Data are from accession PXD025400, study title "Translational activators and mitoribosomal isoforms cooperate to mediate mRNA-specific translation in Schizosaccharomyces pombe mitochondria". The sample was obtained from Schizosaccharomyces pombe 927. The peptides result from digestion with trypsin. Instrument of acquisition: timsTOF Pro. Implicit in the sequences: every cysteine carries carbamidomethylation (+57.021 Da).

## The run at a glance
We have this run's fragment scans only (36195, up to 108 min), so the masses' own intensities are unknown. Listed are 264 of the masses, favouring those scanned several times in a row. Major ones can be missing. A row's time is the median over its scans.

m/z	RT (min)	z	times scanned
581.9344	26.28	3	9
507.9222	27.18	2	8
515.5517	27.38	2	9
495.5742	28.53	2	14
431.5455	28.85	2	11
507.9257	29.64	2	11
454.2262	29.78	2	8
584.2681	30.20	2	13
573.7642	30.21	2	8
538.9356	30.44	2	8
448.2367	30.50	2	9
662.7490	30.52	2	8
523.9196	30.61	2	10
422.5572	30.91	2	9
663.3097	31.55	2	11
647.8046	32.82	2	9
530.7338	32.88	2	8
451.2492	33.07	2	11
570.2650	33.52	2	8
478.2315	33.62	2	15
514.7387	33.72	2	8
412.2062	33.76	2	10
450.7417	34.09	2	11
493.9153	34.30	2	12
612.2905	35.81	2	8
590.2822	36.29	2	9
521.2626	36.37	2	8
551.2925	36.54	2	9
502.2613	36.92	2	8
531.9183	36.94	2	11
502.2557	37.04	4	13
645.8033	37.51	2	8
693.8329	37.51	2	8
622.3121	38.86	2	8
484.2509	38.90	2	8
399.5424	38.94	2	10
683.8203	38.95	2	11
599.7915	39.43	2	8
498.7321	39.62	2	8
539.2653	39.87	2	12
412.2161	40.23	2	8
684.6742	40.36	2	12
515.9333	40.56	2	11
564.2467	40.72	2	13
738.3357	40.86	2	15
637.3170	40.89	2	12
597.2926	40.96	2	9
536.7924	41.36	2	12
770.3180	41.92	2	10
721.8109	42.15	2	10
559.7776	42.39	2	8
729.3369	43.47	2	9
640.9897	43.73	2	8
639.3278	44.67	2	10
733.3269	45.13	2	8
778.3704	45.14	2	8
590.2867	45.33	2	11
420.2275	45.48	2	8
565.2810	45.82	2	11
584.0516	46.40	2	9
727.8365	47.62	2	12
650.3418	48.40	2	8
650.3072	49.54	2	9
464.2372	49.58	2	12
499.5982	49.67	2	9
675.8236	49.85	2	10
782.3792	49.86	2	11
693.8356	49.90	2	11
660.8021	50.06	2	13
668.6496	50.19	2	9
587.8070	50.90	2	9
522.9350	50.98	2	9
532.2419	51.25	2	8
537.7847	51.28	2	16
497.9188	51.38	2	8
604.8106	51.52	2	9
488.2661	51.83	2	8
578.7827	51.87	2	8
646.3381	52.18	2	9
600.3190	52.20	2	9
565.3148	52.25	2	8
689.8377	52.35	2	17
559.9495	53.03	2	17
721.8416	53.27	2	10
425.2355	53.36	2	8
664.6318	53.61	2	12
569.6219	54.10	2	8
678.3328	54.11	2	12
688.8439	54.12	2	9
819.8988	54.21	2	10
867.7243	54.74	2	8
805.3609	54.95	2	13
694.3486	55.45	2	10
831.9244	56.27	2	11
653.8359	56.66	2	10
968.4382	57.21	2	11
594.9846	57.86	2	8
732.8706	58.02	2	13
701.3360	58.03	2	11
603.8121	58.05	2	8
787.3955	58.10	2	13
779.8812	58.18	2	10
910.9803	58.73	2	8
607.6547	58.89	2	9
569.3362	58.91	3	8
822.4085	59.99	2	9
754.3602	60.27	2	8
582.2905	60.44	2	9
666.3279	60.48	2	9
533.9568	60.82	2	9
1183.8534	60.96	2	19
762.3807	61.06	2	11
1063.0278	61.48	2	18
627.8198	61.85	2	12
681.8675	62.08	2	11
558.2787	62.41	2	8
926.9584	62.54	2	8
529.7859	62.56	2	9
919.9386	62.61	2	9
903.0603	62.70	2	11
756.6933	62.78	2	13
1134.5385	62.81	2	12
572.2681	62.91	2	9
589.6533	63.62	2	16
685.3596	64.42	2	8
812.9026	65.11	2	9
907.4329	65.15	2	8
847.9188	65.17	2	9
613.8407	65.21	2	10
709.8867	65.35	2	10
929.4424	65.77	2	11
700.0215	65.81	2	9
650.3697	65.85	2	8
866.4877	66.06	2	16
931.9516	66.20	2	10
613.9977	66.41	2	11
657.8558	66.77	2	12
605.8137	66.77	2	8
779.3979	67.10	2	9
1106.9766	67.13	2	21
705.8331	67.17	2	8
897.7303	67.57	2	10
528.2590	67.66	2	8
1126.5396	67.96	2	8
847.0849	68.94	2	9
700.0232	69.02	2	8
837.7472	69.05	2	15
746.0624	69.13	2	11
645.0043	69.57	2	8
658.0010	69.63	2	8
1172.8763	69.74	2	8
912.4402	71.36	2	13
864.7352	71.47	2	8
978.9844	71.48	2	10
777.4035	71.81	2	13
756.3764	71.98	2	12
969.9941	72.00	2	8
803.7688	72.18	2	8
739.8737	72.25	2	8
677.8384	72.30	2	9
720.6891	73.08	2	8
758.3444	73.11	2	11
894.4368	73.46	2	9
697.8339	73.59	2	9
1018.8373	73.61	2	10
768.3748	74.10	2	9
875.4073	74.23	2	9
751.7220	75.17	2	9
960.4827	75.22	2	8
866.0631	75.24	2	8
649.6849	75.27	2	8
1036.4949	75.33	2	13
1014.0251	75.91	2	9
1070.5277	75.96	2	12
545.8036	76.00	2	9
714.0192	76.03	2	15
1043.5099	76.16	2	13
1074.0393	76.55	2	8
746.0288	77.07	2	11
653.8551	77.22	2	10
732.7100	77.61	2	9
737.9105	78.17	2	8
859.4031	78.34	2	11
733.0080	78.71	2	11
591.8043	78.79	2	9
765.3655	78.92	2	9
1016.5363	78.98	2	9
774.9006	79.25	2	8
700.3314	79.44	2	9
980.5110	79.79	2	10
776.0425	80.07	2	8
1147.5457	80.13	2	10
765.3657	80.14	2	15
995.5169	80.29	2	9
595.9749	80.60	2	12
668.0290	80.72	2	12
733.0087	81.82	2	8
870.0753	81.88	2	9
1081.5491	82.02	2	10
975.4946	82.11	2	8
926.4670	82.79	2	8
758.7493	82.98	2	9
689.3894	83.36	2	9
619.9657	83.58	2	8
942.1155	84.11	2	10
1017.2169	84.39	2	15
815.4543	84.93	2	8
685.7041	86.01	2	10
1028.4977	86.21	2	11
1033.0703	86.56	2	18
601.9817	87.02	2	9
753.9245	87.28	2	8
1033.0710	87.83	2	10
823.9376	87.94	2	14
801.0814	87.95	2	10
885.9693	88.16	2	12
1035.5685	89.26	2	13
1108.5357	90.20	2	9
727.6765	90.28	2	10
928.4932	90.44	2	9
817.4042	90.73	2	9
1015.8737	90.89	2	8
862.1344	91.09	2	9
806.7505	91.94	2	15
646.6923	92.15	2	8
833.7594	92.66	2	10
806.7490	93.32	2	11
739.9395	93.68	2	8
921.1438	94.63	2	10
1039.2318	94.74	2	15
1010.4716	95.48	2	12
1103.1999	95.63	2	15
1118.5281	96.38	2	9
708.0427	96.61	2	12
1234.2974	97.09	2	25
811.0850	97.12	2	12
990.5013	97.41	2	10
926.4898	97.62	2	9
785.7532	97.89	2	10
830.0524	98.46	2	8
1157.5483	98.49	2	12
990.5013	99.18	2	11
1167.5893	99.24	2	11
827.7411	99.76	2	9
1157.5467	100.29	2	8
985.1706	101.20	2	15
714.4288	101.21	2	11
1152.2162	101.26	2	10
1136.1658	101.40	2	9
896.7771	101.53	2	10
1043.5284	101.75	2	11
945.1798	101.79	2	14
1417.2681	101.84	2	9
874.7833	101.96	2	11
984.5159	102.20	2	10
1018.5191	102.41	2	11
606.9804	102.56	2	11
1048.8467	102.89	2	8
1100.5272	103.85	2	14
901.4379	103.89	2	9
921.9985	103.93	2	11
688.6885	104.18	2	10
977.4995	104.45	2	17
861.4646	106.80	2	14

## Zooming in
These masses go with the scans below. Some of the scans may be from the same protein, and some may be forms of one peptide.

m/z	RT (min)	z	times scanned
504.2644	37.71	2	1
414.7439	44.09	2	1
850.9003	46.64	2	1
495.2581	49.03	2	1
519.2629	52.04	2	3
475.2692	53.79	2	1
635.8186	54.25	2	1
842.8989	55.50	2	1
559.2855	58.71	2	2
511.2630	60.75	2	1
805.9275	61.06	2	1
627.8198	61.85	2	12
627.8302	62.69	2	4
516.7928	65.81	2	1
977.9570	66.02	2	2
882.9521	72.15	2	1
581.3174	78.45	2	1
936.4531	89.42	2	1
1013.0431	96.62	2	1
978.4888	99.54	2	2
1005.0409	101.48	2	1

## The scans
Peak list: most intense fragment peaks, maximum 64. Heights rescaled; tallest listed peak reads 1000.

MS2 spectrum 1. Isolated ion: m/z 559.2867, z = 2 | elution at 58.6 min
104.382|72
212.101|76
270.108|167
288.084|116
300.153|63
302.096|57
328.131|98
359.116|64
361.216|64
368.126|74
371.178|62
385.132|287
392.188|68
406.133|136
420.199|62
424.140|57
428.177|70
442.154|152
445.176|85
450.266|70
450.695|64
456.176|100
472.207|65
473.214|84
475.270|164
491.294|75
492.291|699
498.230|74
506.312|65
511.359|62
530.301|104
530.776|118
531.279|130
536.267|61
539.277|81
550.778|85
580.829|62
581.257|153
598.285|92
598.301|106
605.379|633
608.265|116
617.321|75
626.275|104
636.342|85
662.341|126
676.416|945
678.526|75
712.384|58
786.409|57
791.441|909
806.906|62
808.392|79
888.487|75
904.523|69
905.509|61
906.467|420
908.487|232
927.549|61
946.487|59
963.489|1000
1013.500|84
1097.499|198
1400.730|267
Proposed peptide: GPGDDAIFVAR - 99%
Source protein: Putative coatomer subunit alpha (SPBPJ4664.04, Q96WV5)
Peak annotations: {"b3": 212.101, "int. PGD": 270.108, "int. GDD": 288.084, "int. DAI": 300.153, "int. DDA": 302.096, "int. PGDD": 385.132, "b5-H2O": 424.140, "b5": 442.154, "y4-NH3": 475.270, "y4": 492.291, "y10++": 530.776, "y10++ iso1": 531.279, "parent-NH3++": 550.778, "a7": 598.285, "y5": 605.379, "b7-H2O": 608.265, "b7": 626.275, "y6": 676.416, "y7": 791.441, "y8": 906.467, "y9": 963.489}

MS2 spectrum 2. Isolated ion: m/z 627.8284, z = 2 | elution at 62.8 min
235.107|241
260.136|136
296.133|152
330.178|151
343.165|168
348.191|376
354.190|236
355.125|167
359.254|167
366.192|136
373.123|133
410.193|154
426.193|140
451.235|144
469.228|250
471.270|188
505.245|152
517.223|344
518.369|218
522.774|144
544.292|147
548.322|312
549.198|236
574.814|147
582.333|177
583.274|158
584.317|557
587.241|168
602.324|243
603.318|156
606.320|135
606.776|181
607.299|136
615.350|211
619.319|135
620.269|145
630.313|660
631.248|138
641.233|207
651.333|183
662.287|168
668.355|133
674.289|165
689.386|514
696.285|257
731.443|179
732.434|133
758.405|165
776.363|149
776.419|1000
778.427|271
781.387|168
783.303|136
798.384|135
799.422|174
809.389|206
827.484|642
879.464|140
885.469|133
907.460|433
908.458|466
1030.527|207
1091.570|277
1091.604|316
Proposed peptide: YALMSGDTGVIK - 90%
Source protein: Putative coatomer subunit alpha (SPBPJ4664.04, Q96WV5)
Peak annotations: {"b2": 235.107, "b3-H2O": 330.178, "b3": 348.191, "parent-NH3++": 619.319, "y7": 689.386, "y8-H2O": 758.405, "y8": 776.419, "y9": 907.460, "y9 iso1": 908.458, "y11": 1091.570}

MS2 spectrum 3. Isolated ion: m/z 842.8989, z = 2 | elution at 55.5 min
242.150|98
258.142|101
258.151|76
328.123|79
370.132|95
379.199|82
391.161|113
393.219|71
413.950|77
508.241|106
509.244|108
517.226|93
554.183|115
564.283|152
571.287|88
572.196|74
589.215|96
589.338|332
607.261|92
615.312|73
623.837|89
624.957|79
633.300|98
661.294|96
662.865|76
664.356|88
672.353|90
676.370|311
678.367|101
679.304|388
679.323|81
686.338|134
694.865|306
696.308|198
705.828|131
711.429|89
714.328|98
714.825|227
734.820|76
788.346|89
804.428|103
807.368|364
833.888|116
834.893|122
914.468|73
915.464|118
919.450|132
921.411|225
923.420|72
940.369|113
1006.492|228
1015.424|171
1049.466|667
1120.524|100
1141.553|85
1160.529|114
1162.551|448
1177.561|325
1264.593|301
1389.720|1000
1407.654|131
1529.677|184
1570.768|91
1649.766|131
Proposed peptide: GVTYSGNSDQSPLTMK - 99%
Source protein: S-adenosyl-L-methionine-dependent tRNA 4-demethylwyosine synthase (tyw1, O59761)
Peak annotations: {"b3": 258.142, "y3": 379.199, "b5": 508.241, "y5": 589.338, "b7-H2O": 661.294, "y6": 676.370, "b7": 679.304, "y13-NH3++": 705.828, "y13++": 714.328, "y7": 804.428, "parent-H2O++": 833.888, "y8": 919.450, "y9": 1006.492, "y10": 1120.524, "y11-NH3": 1160.529, "y11": 1177.561, "y12": 1264.593, "b14": 1407.654}

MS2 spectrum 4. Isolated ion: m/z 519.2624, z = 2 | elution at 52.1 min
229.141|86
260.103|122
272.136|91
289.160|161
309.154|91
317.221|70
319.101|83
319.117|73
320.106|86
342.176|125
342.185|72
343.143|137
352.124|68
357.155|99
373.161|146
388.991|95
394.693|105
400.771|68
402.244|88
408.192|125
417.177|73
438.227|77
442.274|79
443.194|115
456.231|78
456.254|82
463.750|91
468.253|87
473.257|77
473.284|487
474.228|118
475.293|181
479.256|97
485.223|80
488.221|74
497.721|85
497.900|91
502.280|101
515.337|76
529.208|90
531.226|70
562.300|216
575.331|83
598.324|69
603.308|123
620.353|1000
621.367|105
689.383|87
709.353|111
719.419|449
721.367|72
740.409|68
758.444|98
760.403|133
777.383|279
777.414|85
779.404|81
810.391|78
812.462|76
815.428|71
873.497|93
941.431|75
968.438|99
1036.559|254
Proposed peptide: GNM[Oxidation]VFALNR - 99%
Source protein: Putative coatomer subunit alpha (SPBPJ4664.04, Q96WV5)
Peak annotations: {"y2-NH3": 272.136, "y2": 289.160, "y3": 402.244, "y4-NH3": 456.254, "y4": 473.284, "y5": 620.353, "y6": 719.419}

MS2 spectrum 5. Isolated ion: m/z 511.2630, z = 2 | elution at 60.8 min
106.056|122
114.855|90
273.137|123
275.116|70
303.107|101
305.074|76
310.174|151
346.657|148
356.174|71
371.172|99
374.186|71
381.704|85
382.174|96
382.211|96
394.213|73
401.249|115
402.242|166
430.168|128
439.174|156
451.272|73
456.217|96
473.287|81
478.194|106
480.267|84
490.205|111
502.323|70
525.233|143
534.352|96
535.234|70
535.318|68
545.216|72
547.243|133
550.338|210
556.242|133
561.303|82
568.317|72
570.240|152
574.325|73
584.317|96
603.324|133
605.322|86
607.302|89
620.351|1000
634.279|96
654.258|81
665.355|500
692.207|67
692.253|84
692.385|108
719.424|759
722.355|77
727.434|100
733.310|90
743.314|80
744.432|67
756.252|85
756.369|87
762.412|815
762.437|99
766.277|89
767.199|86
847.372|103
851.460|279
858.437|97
Against scan 4, this peptide measures about 16.00 Da lighter. The peaks in common include scan 4's y3, y4, y5 and y6.
Proposed peptide: GNMVFALNR - 95%
Source protein: Putative coatomer subunit alpha (SPBPJ4664.04, Q96WV5)
Peak annotations: {"a3": 275.116, "b3": 303.107, "y3": 402.242, "y4": 473.287, "y5-NH3": 603.324, "y5": 620.351, "y6": 719.424}

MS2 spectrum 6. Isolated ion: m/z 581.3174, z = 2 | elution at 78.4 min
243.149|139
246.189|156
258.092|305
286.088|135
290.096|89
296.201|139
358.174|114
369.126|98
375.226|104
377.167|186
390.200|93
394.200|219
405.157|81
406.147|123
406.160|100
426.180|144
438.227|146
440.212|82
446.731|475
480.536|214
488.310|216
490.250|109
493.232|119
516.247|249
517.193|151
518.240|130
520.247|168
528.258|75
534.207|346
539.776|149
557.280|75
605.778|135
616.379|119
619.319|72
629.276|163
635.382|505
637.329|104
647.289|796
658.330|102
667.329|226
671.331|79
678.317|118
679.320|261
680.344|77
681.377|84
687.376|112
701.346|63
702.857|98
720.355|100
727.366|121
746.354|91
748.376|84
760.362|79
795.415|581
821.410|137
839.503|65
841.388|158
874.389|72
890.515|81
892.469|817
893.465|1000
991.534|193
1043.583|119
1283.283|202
Proposed peptide: LGVPCFIEVK - 99%
Source protein: S-adenosyl-L-methionine-dependent tRNA 4-demethylwyosine synthase (tyw1, O59761)
Peak annotations: {"y3": 375.226, "y7-NH3++": 438.227, "y7++": 446.731, "y4": 488.310, "y5": 635.382, "int. PCFIE": 647.289, "int. PCFIEV": 746.354, "y6": 795.415, "y7": 892.469, "y8": 991.534}

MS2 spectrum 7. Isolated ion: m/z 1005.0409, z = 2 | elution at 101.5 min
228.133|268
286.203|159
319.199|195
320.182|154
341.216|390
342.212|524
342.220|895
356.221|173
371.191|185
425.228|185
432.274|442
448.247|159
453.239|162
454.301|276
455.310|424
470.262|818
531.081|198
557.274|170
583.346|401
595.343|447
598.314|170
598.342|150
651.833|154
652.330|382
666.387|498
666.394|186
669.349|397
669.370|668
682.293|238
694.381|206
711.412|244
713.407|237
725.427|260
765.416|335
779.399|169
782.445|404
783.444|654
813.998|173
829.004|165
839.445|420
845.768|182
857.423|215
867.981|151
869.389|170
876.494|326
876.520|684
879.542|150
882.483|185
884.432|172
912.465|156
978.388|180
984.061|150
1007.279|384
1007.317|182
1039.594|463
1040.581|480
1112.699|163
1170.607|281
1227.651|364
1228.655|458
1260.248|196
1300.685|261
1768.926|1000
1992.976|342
Proposed peptide: INILEQAGMYPIAYLTAK - 99%
Source protein: Putative coatomer subunit alpha (SPBPJ4664.04, Q96WV5)
Peak annotations: {"b2": 228.133, "y3": 319.199, "b3": 341.216, "int. ILE": 356.221, "int. LEQ": 371.191, "y4": 432.274, "b4": 454.301, "int. NILE": 470.262, "b5": 583.346, "y5": 595.343, "y6": 666.387, "b6-NH3": 694.381, "b6": 711.412, "b7-NH3": 765.416, "b7": 782.445, "y8": 876.520, "y16-H2O++": 882.483, "y9": 1039.594, "y10": 1170.607, "y11": 1227.651, "y11 iso1": 1228.655}

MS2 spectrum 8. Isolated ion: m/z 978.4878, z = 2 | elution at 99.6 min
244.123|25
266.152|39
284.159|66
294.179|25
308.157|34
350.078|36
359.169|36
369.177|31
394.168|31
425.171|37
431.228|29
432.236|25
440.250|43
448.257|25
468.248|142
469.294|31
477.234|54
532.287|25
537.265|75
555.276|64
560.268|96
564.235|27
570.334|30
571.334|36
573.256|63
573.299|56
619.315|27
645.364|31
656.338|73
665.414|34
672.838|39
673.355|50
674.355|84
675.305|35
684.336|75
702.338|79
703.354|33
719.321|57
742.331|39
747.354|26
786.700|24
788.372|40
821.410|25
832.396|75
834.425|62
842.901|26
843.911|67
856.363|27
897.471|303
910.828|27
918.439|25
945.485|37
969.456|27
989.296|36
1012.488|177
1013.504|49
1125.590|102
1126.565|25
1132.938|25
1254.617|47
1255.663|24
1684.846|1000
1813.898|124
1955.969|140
Proposed peptide: AAEPVSFEIDPTEYLFK - 99%
Source protein: Putative coatomer subunit alpha (SPBPJ4664.04, Q96WV5)
Peak annotations: {"int. PVS-H2O": 266.152, "int. PVS": 284.159, "y2": 294.179, "b4": 369.177, "int. PVSF": 431.228, "a5": 440.250, "b5": 468.248, "int. SFEI": 477.234, "b6-H2O": 537.265, "b6": 555.276, "int. PVSFE": 560.268, "y4": 570.334, "y10-NH3++": 619.315, "int. PVSFEI": 673.355, "a7": 674.355, "b7-H2O": 684.336, "b7": 702.338, "y14-NH3++": 834.425, "y7": 897.471, "y8": 1012.488, "y9": 1125.590, "y10": 1254.617, "y14": 1684.846, "y15": 1813.898, "parent": 1955.969}

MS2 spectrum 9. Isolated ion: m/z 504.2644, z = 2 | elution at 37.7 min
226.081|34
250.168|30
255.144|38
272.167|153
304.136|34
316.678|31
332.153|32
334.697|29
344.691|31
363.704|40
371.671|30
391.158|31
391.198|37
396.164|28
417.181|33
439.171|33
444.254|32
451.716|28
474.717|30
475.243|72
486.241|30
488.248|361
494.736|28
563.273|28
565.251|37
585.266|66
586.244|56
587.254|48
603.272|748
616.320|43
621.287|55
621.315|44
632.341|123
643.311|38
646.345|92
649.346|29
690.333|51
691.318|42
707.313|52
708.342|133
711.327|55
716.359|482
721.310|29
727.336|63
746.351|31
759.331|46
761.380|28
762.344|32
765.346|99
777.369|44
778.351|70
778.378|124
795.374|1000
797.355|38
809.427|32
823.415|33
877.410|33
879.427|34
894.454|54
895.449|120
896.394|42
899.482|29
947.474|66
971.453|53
Proposed peptide: IVSSFNANR - 80%
Source protein: Putative coatomer subunit alpha (SPBPJ4664.04, Q96WV5), if the peptide is right
Peak annotations: {"y5": 621.315, "y6-H2O": 690.333, "y6-NH3": 691.318, "y6": 708.342, "y7-H2O": 777.369, "y7-NH3": 778.351, "y7": 795.374, "y8-NH3": 877.410, "y8": 894.454}

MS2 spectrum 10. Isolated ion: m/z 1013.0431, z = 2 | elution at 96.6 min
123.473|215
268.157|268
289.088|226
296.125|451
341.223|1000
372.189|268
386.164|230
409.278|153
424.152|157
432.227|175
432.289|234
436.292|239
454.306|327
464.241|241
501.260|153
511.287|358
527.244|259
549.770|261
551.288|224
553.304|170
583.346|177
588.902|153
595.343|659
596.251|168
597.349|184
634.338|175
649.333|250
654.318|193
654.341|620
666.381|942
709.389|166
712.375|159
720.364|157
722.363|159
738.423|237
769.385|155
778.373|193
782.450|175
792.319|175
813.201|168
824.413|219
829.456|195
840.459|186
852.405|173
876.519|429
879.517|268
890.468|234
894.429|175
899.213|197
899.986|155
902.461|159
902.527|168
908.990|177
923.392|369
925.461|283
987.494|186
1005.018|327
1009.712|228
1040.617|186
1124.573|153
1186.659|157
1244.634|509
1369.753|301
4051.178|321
Compared with scan 7, the neutral mass is about 16.00 Da heavier. Recurring here: scan 7's b3, b4, b5, b7, y5, y6 and y8.
Proposed peptide: INILEQAGM[Oxidation]YPIAYLTAK - 90%
Source protein: Putative coatomer subunit alpha (SPBPJ4664.04, Q96WV5)
Peak annotations: {"b3": 341.223, "y4": 432.289, "b4-H2O": 436.292, "b4": 454.306, "y9-H2O++": 511.287, "b5": 583.346, "y5": 595.343, "y12-NH3++": 649.333, "y6": 666.381, "b7": 782.450, "y8": 876.519, "y16-H2O++": 890.468}

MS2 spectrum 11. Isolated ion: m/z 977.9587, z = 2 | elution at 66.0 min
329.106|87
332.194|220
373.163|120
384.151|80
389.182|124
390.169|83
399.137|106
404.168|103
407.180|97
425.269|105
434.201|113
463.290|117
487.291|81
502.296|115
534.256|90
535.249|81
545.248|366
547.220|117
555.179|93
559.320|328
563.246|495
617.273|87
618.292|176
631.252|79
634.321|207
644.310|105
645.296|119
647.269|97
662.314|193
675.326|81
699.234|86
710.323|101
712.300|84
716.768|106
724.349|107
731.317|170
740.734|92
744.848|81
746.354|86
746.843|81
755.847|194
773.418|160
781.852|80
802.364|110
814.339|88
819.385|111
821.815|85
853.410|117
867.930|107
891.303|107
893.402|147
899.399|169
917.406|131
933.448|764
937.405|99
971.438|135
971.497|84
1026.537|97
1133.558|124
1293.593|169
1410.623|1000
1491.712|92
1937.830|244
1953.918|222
Proposed peptide: GYVNEVCTVCDVGGIGQK - 99%
Source protein: Putative coatomer subunit alpha (SPBPJ4664.04, Q96WV5)
Peak annotations: {"y3": 332.194, "b4": 434.201, "y5": 502.296, "a5": 535.249, "y6": 559.320, "b5": 563.246, "a6": 634.321, "b6-H2O": 644.310, "b6-NH3": 645.296, "b6": 662.314, "y8": 773.418, "y9": 933.448, "y11": 1133.558, "y12": 1293.593}

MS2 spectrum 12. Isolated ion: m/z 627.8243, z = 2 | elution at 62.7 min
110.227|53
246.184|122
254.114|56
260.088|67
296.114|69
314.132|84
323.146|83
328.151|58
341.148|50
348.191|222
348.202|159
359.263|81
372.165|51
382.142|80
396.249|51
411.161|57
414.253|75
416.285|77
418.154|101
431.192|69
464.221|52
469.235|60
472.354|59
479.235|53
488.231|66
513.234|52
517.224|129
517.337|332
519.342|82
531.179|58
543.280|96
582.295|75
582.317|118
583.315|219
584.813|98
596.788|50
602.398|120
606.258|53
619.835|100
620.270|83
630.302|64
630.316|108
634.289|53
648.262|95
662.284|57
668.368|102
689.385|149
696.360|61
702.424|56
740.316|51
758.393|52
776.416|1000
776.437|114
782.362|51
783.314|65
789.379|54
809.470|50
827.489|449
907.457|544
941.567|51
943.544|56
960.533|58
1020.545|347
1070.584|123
The same precursor as scan 2 and at about the same time. The peaks in common include that scan's b3, y7, y8 and y9.
Proposed peptide: YALMSGDTGVIK - 99%
Source protein: Putative coatomer subunit alpha (SPBPJ4664.04, Q96WV5)
Peak annotations: {"int. SGD": 260.088, "b3": 348.191, "y3": 359.263, "y4": 416.285, "b4": 479.235, "y5": 517.337, "y7": 689.385, "y8-H2O": 758.393, "y8": 776.416, "y9": 907.457, "y10": 1020.545}

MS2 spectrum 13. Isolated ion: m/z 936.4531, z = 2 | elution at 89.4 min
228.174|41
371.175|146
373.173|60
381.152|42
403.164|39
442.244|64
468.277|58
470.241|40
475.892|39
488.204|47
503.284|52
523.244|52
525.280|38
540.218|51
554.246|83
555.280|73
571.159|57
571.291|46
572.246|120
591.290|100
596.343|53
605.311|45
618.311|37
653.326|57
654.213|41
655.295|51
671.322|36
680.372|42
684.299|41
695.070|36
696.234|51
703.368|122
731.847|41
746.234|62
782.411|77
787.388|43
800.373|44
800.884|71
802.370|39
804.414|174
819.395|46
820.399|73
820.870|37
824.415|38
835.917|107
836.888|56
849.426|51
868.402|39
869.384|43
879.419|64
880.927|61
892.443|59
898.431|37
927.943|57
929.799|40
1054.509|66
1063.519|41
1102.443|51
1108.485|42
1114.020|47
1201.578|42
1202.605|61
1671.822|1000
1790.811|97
Proposed peptide: NSPLCVFYSTLGGTAER - 99%
Source protein: S-adenosyl-L-methionine-dependent tRNA 4-demethylwyosine synthase (tyw1, O59761)
Peak annotations: {"int. PLC": 371.175, "int. PLCV": 470.241, "b5": 572.246, "b6": 671.322, "y7": 703.368, "y14++": 787.388, "b7-H2O": 800.373, "y8": 804.414, "y15++": 835.917, "y16++": 879.419, "parent-NH3++": 927.943, "y10": 1054.509, "y11": 1201.578}

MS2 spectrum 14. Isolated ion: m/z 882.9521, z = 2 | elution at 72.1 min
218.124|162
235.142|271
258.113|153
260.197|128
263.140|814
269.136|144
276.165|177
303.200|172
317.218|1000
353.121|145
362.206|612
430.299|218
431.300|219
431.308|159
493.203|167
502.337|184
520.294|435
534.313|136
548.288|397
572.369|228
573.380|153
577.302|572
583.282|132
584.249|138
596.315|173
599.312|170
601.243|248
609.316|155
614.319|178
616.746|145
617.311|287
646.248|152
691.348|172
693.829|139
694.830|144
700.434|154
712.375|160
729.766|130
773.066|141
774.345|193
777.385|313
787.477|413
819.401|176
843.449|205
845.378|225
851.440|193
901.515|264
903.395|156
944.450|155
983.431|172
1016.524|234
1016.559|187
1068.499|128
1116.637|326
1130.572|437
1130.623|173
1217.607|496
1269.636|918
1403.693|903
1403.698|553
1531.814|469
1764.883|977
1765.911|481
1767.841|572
Proposed peptide: YVVWSNDNSQAALLGK - 98%
Source protein: Putative coatomer subunit alpha (SPBPJ4664.04, Q96WV5)
Peak annotations: {"a2": 235.142, "b2": 263.140, "y3": 317.218, "b3": 362.206, "y4": 430.299, "a4": 520.294, "b4": 548.288, "y6": 572.369, "y12++": 609.316, "b5-H2O": 617.311, "y13-NH3++": 693.829, "y7": 700.434, "y8": 787.477, "y9": 901.515, "y10": 1016.524, "y11": 1130.572, "y12": 1217.607, "y13": 1403.693, "parent": 1764.883}

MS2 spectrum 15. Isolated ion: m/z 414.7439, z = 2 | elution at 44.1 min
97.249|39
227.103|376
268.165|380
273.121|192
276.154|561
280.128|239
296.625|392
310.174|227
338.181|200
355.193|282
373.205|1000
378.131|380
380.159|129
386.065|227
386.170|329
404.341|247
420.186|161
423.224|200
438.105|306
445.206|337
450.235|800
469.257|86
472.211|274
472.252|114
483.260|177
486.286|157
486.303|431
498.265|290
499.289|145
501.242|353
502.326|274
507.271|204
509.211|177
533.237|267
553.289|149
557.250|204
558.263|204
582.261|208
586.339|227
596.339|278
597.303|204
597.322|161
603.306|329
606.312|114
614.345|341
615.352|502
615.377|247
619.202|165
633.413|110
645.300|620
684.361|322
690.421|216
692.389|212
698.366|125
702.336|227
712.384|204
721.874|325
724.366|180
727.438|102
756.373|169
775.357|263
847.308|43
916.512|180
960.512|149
Proposed peptide: TIQLPEK - 90%
Source protein: Putative coatomer subunit alpha (SPBPJ4664.04, Q96WV5)
Peak annotations: {"y2": 276.154, "y3-H2O": 355.193, "y3": 373.205, "y4-NH3": 469.257, "y4": 486.286, "y5-H2O": 596.339, "y5-NH3": 597.322, "y5": 614.345, "y6": 727.438}

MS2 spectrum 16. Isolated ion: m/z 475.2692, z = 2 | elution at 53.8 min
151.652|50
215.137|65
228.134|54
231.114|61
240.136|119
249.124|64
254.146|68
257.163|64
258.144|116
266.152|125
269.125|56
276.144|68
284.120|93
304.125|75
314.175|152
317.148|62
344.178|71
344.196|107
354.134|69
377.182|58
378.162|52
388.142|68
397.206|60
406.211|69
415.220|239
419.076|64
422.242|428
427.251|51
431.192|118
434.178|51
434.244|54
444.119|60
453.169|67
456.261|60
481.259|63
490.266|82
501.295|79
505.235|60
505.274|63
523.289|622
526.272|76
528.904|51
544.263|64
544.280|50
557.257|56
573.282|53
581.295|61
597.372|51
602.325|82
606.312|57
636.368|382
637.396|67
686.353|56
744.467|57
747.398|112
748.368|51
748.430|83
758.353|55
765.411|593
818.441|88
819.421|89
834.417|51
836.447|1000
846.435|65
Proposed peptide: IAEITFQK - 99%
Source protein: Putative coatomer subunit alpha (SPBPJ4664.04, Q96WV5)
Peak annotations: {"int. IT": 215.137, "int. TF-H2O": 231.114, "int. TF": 249.124, "y2-NH3": 258.144, "b3": 314.175, "int. EIT": 344.178, "int. TFQ": 377.182, "int. AEIT": 415.220, "y3": 422.242, "b4": 427.251, "int. ITFQ": 490.266, "y4-H2O": 505.274, "y4": 523.289, "y5": 636.368, "y6-H2O": 747.398, "y6": 765.411, "y7-H2O": 818.441, "y7-NH3": 819.421, "y7": 836.447}

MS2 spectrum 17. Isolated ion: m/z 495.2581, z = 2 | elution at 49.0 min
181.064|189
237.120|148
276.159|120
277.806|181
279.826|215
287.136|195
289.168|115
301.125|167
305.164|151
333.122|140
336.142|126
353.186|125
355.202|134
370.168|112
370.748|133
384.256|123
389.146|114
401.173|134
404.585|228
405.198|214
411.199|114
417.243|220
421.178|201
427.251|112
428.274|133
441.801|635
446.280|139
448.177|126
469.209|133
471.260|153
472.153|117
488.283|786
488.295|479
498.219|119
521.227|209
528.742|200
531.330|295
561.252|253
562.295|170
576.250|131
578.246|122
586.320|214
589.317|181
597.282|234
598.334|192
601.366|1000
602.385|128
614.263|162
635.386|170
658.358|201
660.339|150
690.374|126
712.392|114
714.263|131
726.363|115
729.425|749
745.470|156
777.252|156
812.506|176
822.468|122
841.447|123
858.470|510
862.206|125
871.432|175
Proposed peptide: MEQLAIER - 99%
Source protein: Putative coatomer subunit alpha (SPBPJ4664.04, Q96WV5)
Peak annotations: {"y2-NH3": 287.136, "b3": 389.146, "y3": 417.243, "y4-NH3": 471.260, "y4": 488.283, "y5": 601.366, "y6-NH3": 712.392, "y6": 729.425, "y7-NH3": 841.447, "y7": 858.470}

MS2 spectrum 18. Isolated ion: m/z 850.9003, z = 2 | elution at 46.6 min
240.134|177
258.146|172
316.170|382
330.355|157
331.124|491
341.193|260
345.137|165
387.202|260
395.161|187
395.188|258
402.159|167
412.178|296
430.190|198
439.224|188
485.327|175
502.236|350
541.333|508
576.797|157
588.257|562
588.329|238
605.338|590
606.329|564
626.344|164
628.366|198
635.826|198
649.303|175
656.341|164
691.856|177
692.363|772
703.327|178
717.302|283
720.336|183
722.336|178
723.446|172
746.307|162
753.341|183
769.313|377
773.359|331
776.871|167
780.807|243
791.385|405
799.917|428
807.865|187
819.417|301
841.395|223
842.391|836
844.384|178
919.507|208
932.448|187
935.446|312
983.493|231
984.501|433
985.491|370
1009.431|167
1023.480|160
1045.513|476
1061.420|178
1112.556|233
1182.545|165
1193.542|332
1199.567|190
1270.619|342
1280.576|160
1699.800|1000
Relative to scan 3, the neutral mass is about 16.00 Da heavier. Recurring here: scan 3's b3. Moved by the same mass: scan 3's y5 to 605.338, y6 to 692.363, y8 to 935.446, y11 to 1193.542, y12 to 1280.576.
Proposed peptide: GVTYSGNSDQSPLTM[Oxidation]K - 90%
Source protein: S-adenosyl-L-methionine-dependent tRNA 4-demethylwyosine synthase (tyw1, O59761)
Peak annotations: {"b3-H2O": 240.134, "b3": 258.146, "y5-CH4SO": 541.333, "y5": 605.338, "y6-CH4SO": 628.366, "y6": 692.363, "y13++": 722.336, "parent-NH3++": 842.391, "y8": 935.446, "b10": 1009.431, "y11": 1193.542, "y12": 1280.576}

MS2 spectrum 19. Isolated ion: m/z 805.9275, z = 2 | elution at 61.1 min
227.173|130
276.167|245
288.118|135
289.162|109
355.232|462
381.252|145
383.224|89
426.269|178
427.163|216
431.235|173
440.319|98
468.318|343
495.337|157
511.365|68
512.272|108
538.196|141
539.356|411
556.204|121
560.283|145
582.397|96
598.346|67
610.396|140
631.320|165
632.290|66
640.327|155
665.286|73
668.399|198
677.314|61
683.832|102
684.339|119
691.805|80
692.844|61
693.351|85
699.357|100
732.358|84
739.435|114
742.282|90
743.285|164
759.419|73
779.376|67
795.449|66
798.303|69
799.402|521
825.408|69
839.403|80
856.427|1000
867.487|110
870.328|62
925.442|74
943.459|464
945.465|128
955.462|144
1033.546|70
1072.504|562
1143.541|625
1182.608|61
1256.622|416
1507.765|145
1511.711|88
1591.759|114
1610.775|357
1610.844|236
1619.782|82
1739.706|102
Proposed peptide: LLQLAESGPAAEAANR - 99%
Source protein: Putative coatomer subunit alpha (SPBPJ4664.04, Q96WV5)
Peak annotations: {"b2": 227.173, "int. AES": 288.118, "y2": 289.162, "b3": 355.232, "int. LQLA": 426.269, "y4": 431.235, "b4": 468.318, "b5": 539.356, "y5": 560.283, "y6": 631.320, "b6": 668.399, "y14-H2O++": 683.832, "y7-H2O": 684.339, "y14++": 692.844, "y14++ iso1": 693.351, "y8": 799.402, "y9-NH3": 839.403, "y9": 856.427, "y10-H2O": 925.442, "y10": 943.459, "y11": 1072.504, "y12": 1143.541, "y13": 1256.622, "parent": 1610.844}

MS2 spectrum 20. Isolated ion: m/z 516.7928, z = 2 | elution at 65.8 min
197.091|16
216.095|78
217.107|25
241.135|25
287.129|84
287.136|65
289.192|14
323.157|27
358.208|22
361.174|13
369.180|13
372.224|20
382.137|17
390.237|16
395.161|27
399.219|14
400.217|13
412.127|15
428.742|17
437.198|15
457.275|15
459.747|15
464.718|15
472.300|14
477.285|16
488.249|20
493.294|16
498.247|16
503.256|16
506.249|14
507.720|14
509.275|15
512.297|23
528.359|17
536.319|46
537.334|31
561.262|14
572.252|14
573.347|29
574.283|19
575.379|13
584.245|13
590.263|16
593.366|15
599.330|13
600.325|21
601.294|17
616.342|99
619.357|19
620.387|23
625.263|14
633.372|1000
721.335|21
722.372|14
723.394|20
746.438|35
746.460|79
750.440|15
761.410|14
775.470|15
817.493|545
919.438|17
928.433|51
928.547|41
Proposed peptide: SQALPFITR - 99%
Source protein: Putative coatomer subunit alpha (SPBPJ4664.04, Q96WV5)
Peak annotations: {"b2": 216.095, "b3": 287.136, "y3-NH3": 372.224, "b4": 400.217, "y4": 536.319, "y5-NH3": 616.342, "y5": 633.372, "y6": 746.460, "y7": 817.493}

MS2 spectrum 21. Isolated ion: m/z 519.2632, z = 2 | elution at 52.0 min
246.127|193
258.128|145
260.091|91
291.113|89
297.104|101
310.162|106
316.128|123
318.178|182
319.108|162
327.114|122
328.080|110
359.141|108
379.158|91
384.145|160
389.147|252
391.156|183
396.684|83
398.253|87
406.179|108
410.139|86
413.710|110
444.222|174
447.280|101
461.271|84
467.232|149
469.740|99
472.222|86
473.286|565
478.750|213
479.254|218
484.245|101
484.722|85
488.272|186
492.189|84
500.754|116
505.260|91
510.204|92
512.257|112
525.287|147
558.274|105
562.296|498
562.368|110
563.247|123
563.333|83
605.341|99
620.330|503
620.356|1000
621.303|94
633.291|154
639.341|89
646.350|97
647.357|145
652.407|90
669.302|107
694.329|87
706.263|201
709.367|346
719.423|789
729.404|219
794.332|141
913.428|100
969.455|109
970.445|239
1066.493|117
Same precursor as scan 4 and at about the same time. Shared peaks include that scan's y4, y5 and y6.
Proposed peptide: GNM[Oxidation]VFALNR - 90%
Source protein: Putative coatomer subunit alpha (SPBPJ4664.04, Q96WV5)
Peak annotations: {"a3": 291.113, "b3": 319.108, "y4": 473.286, "y5": 620.356, "y6": 719.423}

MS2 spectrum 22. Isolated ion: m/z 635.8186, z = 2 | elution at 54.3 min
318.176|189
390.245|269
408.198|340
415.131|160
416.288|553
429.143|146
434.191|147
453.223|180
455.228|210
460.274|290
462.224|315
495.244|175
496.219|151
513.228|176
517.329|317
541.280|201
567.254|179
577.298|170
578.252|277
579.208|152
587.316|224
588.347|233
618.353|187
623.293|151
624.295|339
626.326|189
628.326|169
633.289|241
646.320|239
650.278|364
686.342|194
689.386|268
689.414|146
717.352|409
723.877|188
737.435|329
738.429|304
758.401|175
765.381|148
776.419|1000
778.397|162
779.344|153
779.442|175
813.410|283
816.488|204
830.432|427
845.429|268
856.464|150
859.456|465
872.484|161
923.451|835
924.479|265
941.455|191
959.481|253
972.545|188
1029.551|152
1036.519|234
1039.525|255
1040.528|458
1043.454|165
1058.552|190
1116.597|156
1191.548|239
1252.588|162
Relative to scan 2, this peptide measures about 15.98 Da heavier. The peaks in common include scan 2's y7 and y8. Moved by the same mass: scan 2's y9 to 923.451.
Proposed peptide: YALM[Oxidation]SGDTGVIK - 99%
Source protein: Putative coatomer subunit alpha (SPBPJ4664.04, Q96WV5)
Peak annotations: {"y4": 416.288, "y9-H2O++": 453.223, "y9++": 462.224, "y5": 517.329, "y7": 689.386, "y8-H2O": 758.401, "y8": 776.419, "y9-CH4SO": 859.456, "y9": 923.451, "y10": 1036.519}
Probable co-eluting peptide: VLVELAQQQDK (2+, m/z 635.85): y5 646.320, y6 717.352, y7 830.432, y8 959.481, y9 1058.552

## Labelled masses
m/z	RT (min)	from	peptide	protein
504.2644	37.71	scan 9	IVSSFNANR (uncertain)	SPBPJ4664.04, if the peptide is right
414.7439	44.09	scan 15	TIQLPEK	SPBPJ4664.04
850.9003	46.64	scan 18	GVTYSGNSDQSPLTM[Oxidation]K	tyw1
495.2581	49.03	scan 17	MEQLAIER	SPBPJ4664.04
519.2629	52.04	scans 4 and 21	GNM[Oxidation]VFALNR	SPBPJ4664.04
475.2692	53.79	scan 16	IAEITFQK	SPBPJ4664.04
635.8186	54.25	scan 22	YALM[Oxidation]SGDTGVIK	SPBPJ4664.04
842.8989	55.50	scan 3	GVTYSGNSDQSPLTMK	tyw1
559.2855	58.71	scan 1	GPGDDAIFVAR	SPBPJ4664.04
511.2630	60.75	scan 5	GNMVFALNR	SPBPJ4664.04
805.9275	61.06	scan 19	LLQLAESGPAAEAANR	SPBPJ4664.04
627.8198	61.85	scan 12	YALMSGDTGVIK	SPBPJ4664.04
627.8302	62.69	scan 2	YALMSGDTGVIK	SPBPJ4664.04
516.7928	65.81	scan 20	SQALPFITR	SPBPJ4664.04
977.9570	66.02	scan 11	GYVNEVCTVCDVGGIGQK	SPBPJ4664.04
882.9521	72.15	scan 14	YVVWSNDNSQAALLGK	SPBPJ4664.04
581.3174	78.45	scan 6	LGVPCFIEVK	tyw1
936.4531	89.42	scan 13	NSPLCVFYSTLGGTAER	tyw1
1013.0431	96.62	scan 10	INILEQAGM[Oxidation]YPIAYLTAK	SPBPJ4664.04
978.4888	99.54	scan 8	AAEPVSFEIDPTEYLFK	SPBPJ4664.04
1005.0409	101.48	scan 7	INILEQAGMYPIAYLTAK	SPBPJ4664.04

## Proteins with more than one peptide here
- Scans 1, 2, 4, 5, 7, 8, 10, 11, 12, 14, 15, 16, 17, 19, 20, 21 and 22: 12 peptides of Putative coatomer subunit alpha (SPBPJ4664.04, Q96WV5). These scans cover residues 418-428, 453-459, 500-515, 558-569, 582-607, 696-703, 753-770, 833-840, 982-990, 1115-1130 and 1182-1199 of its 1207 residues. Scan 9 may belong here too.
- Scans 3, 6, 13 and 18: 3 peptides of S-adenosyl-L-methionine-dependent tRNA 4-demethylwyosine synthase (tyw1, O59761). These scans cover residues 88-104 and 535-560 of its 688 residues.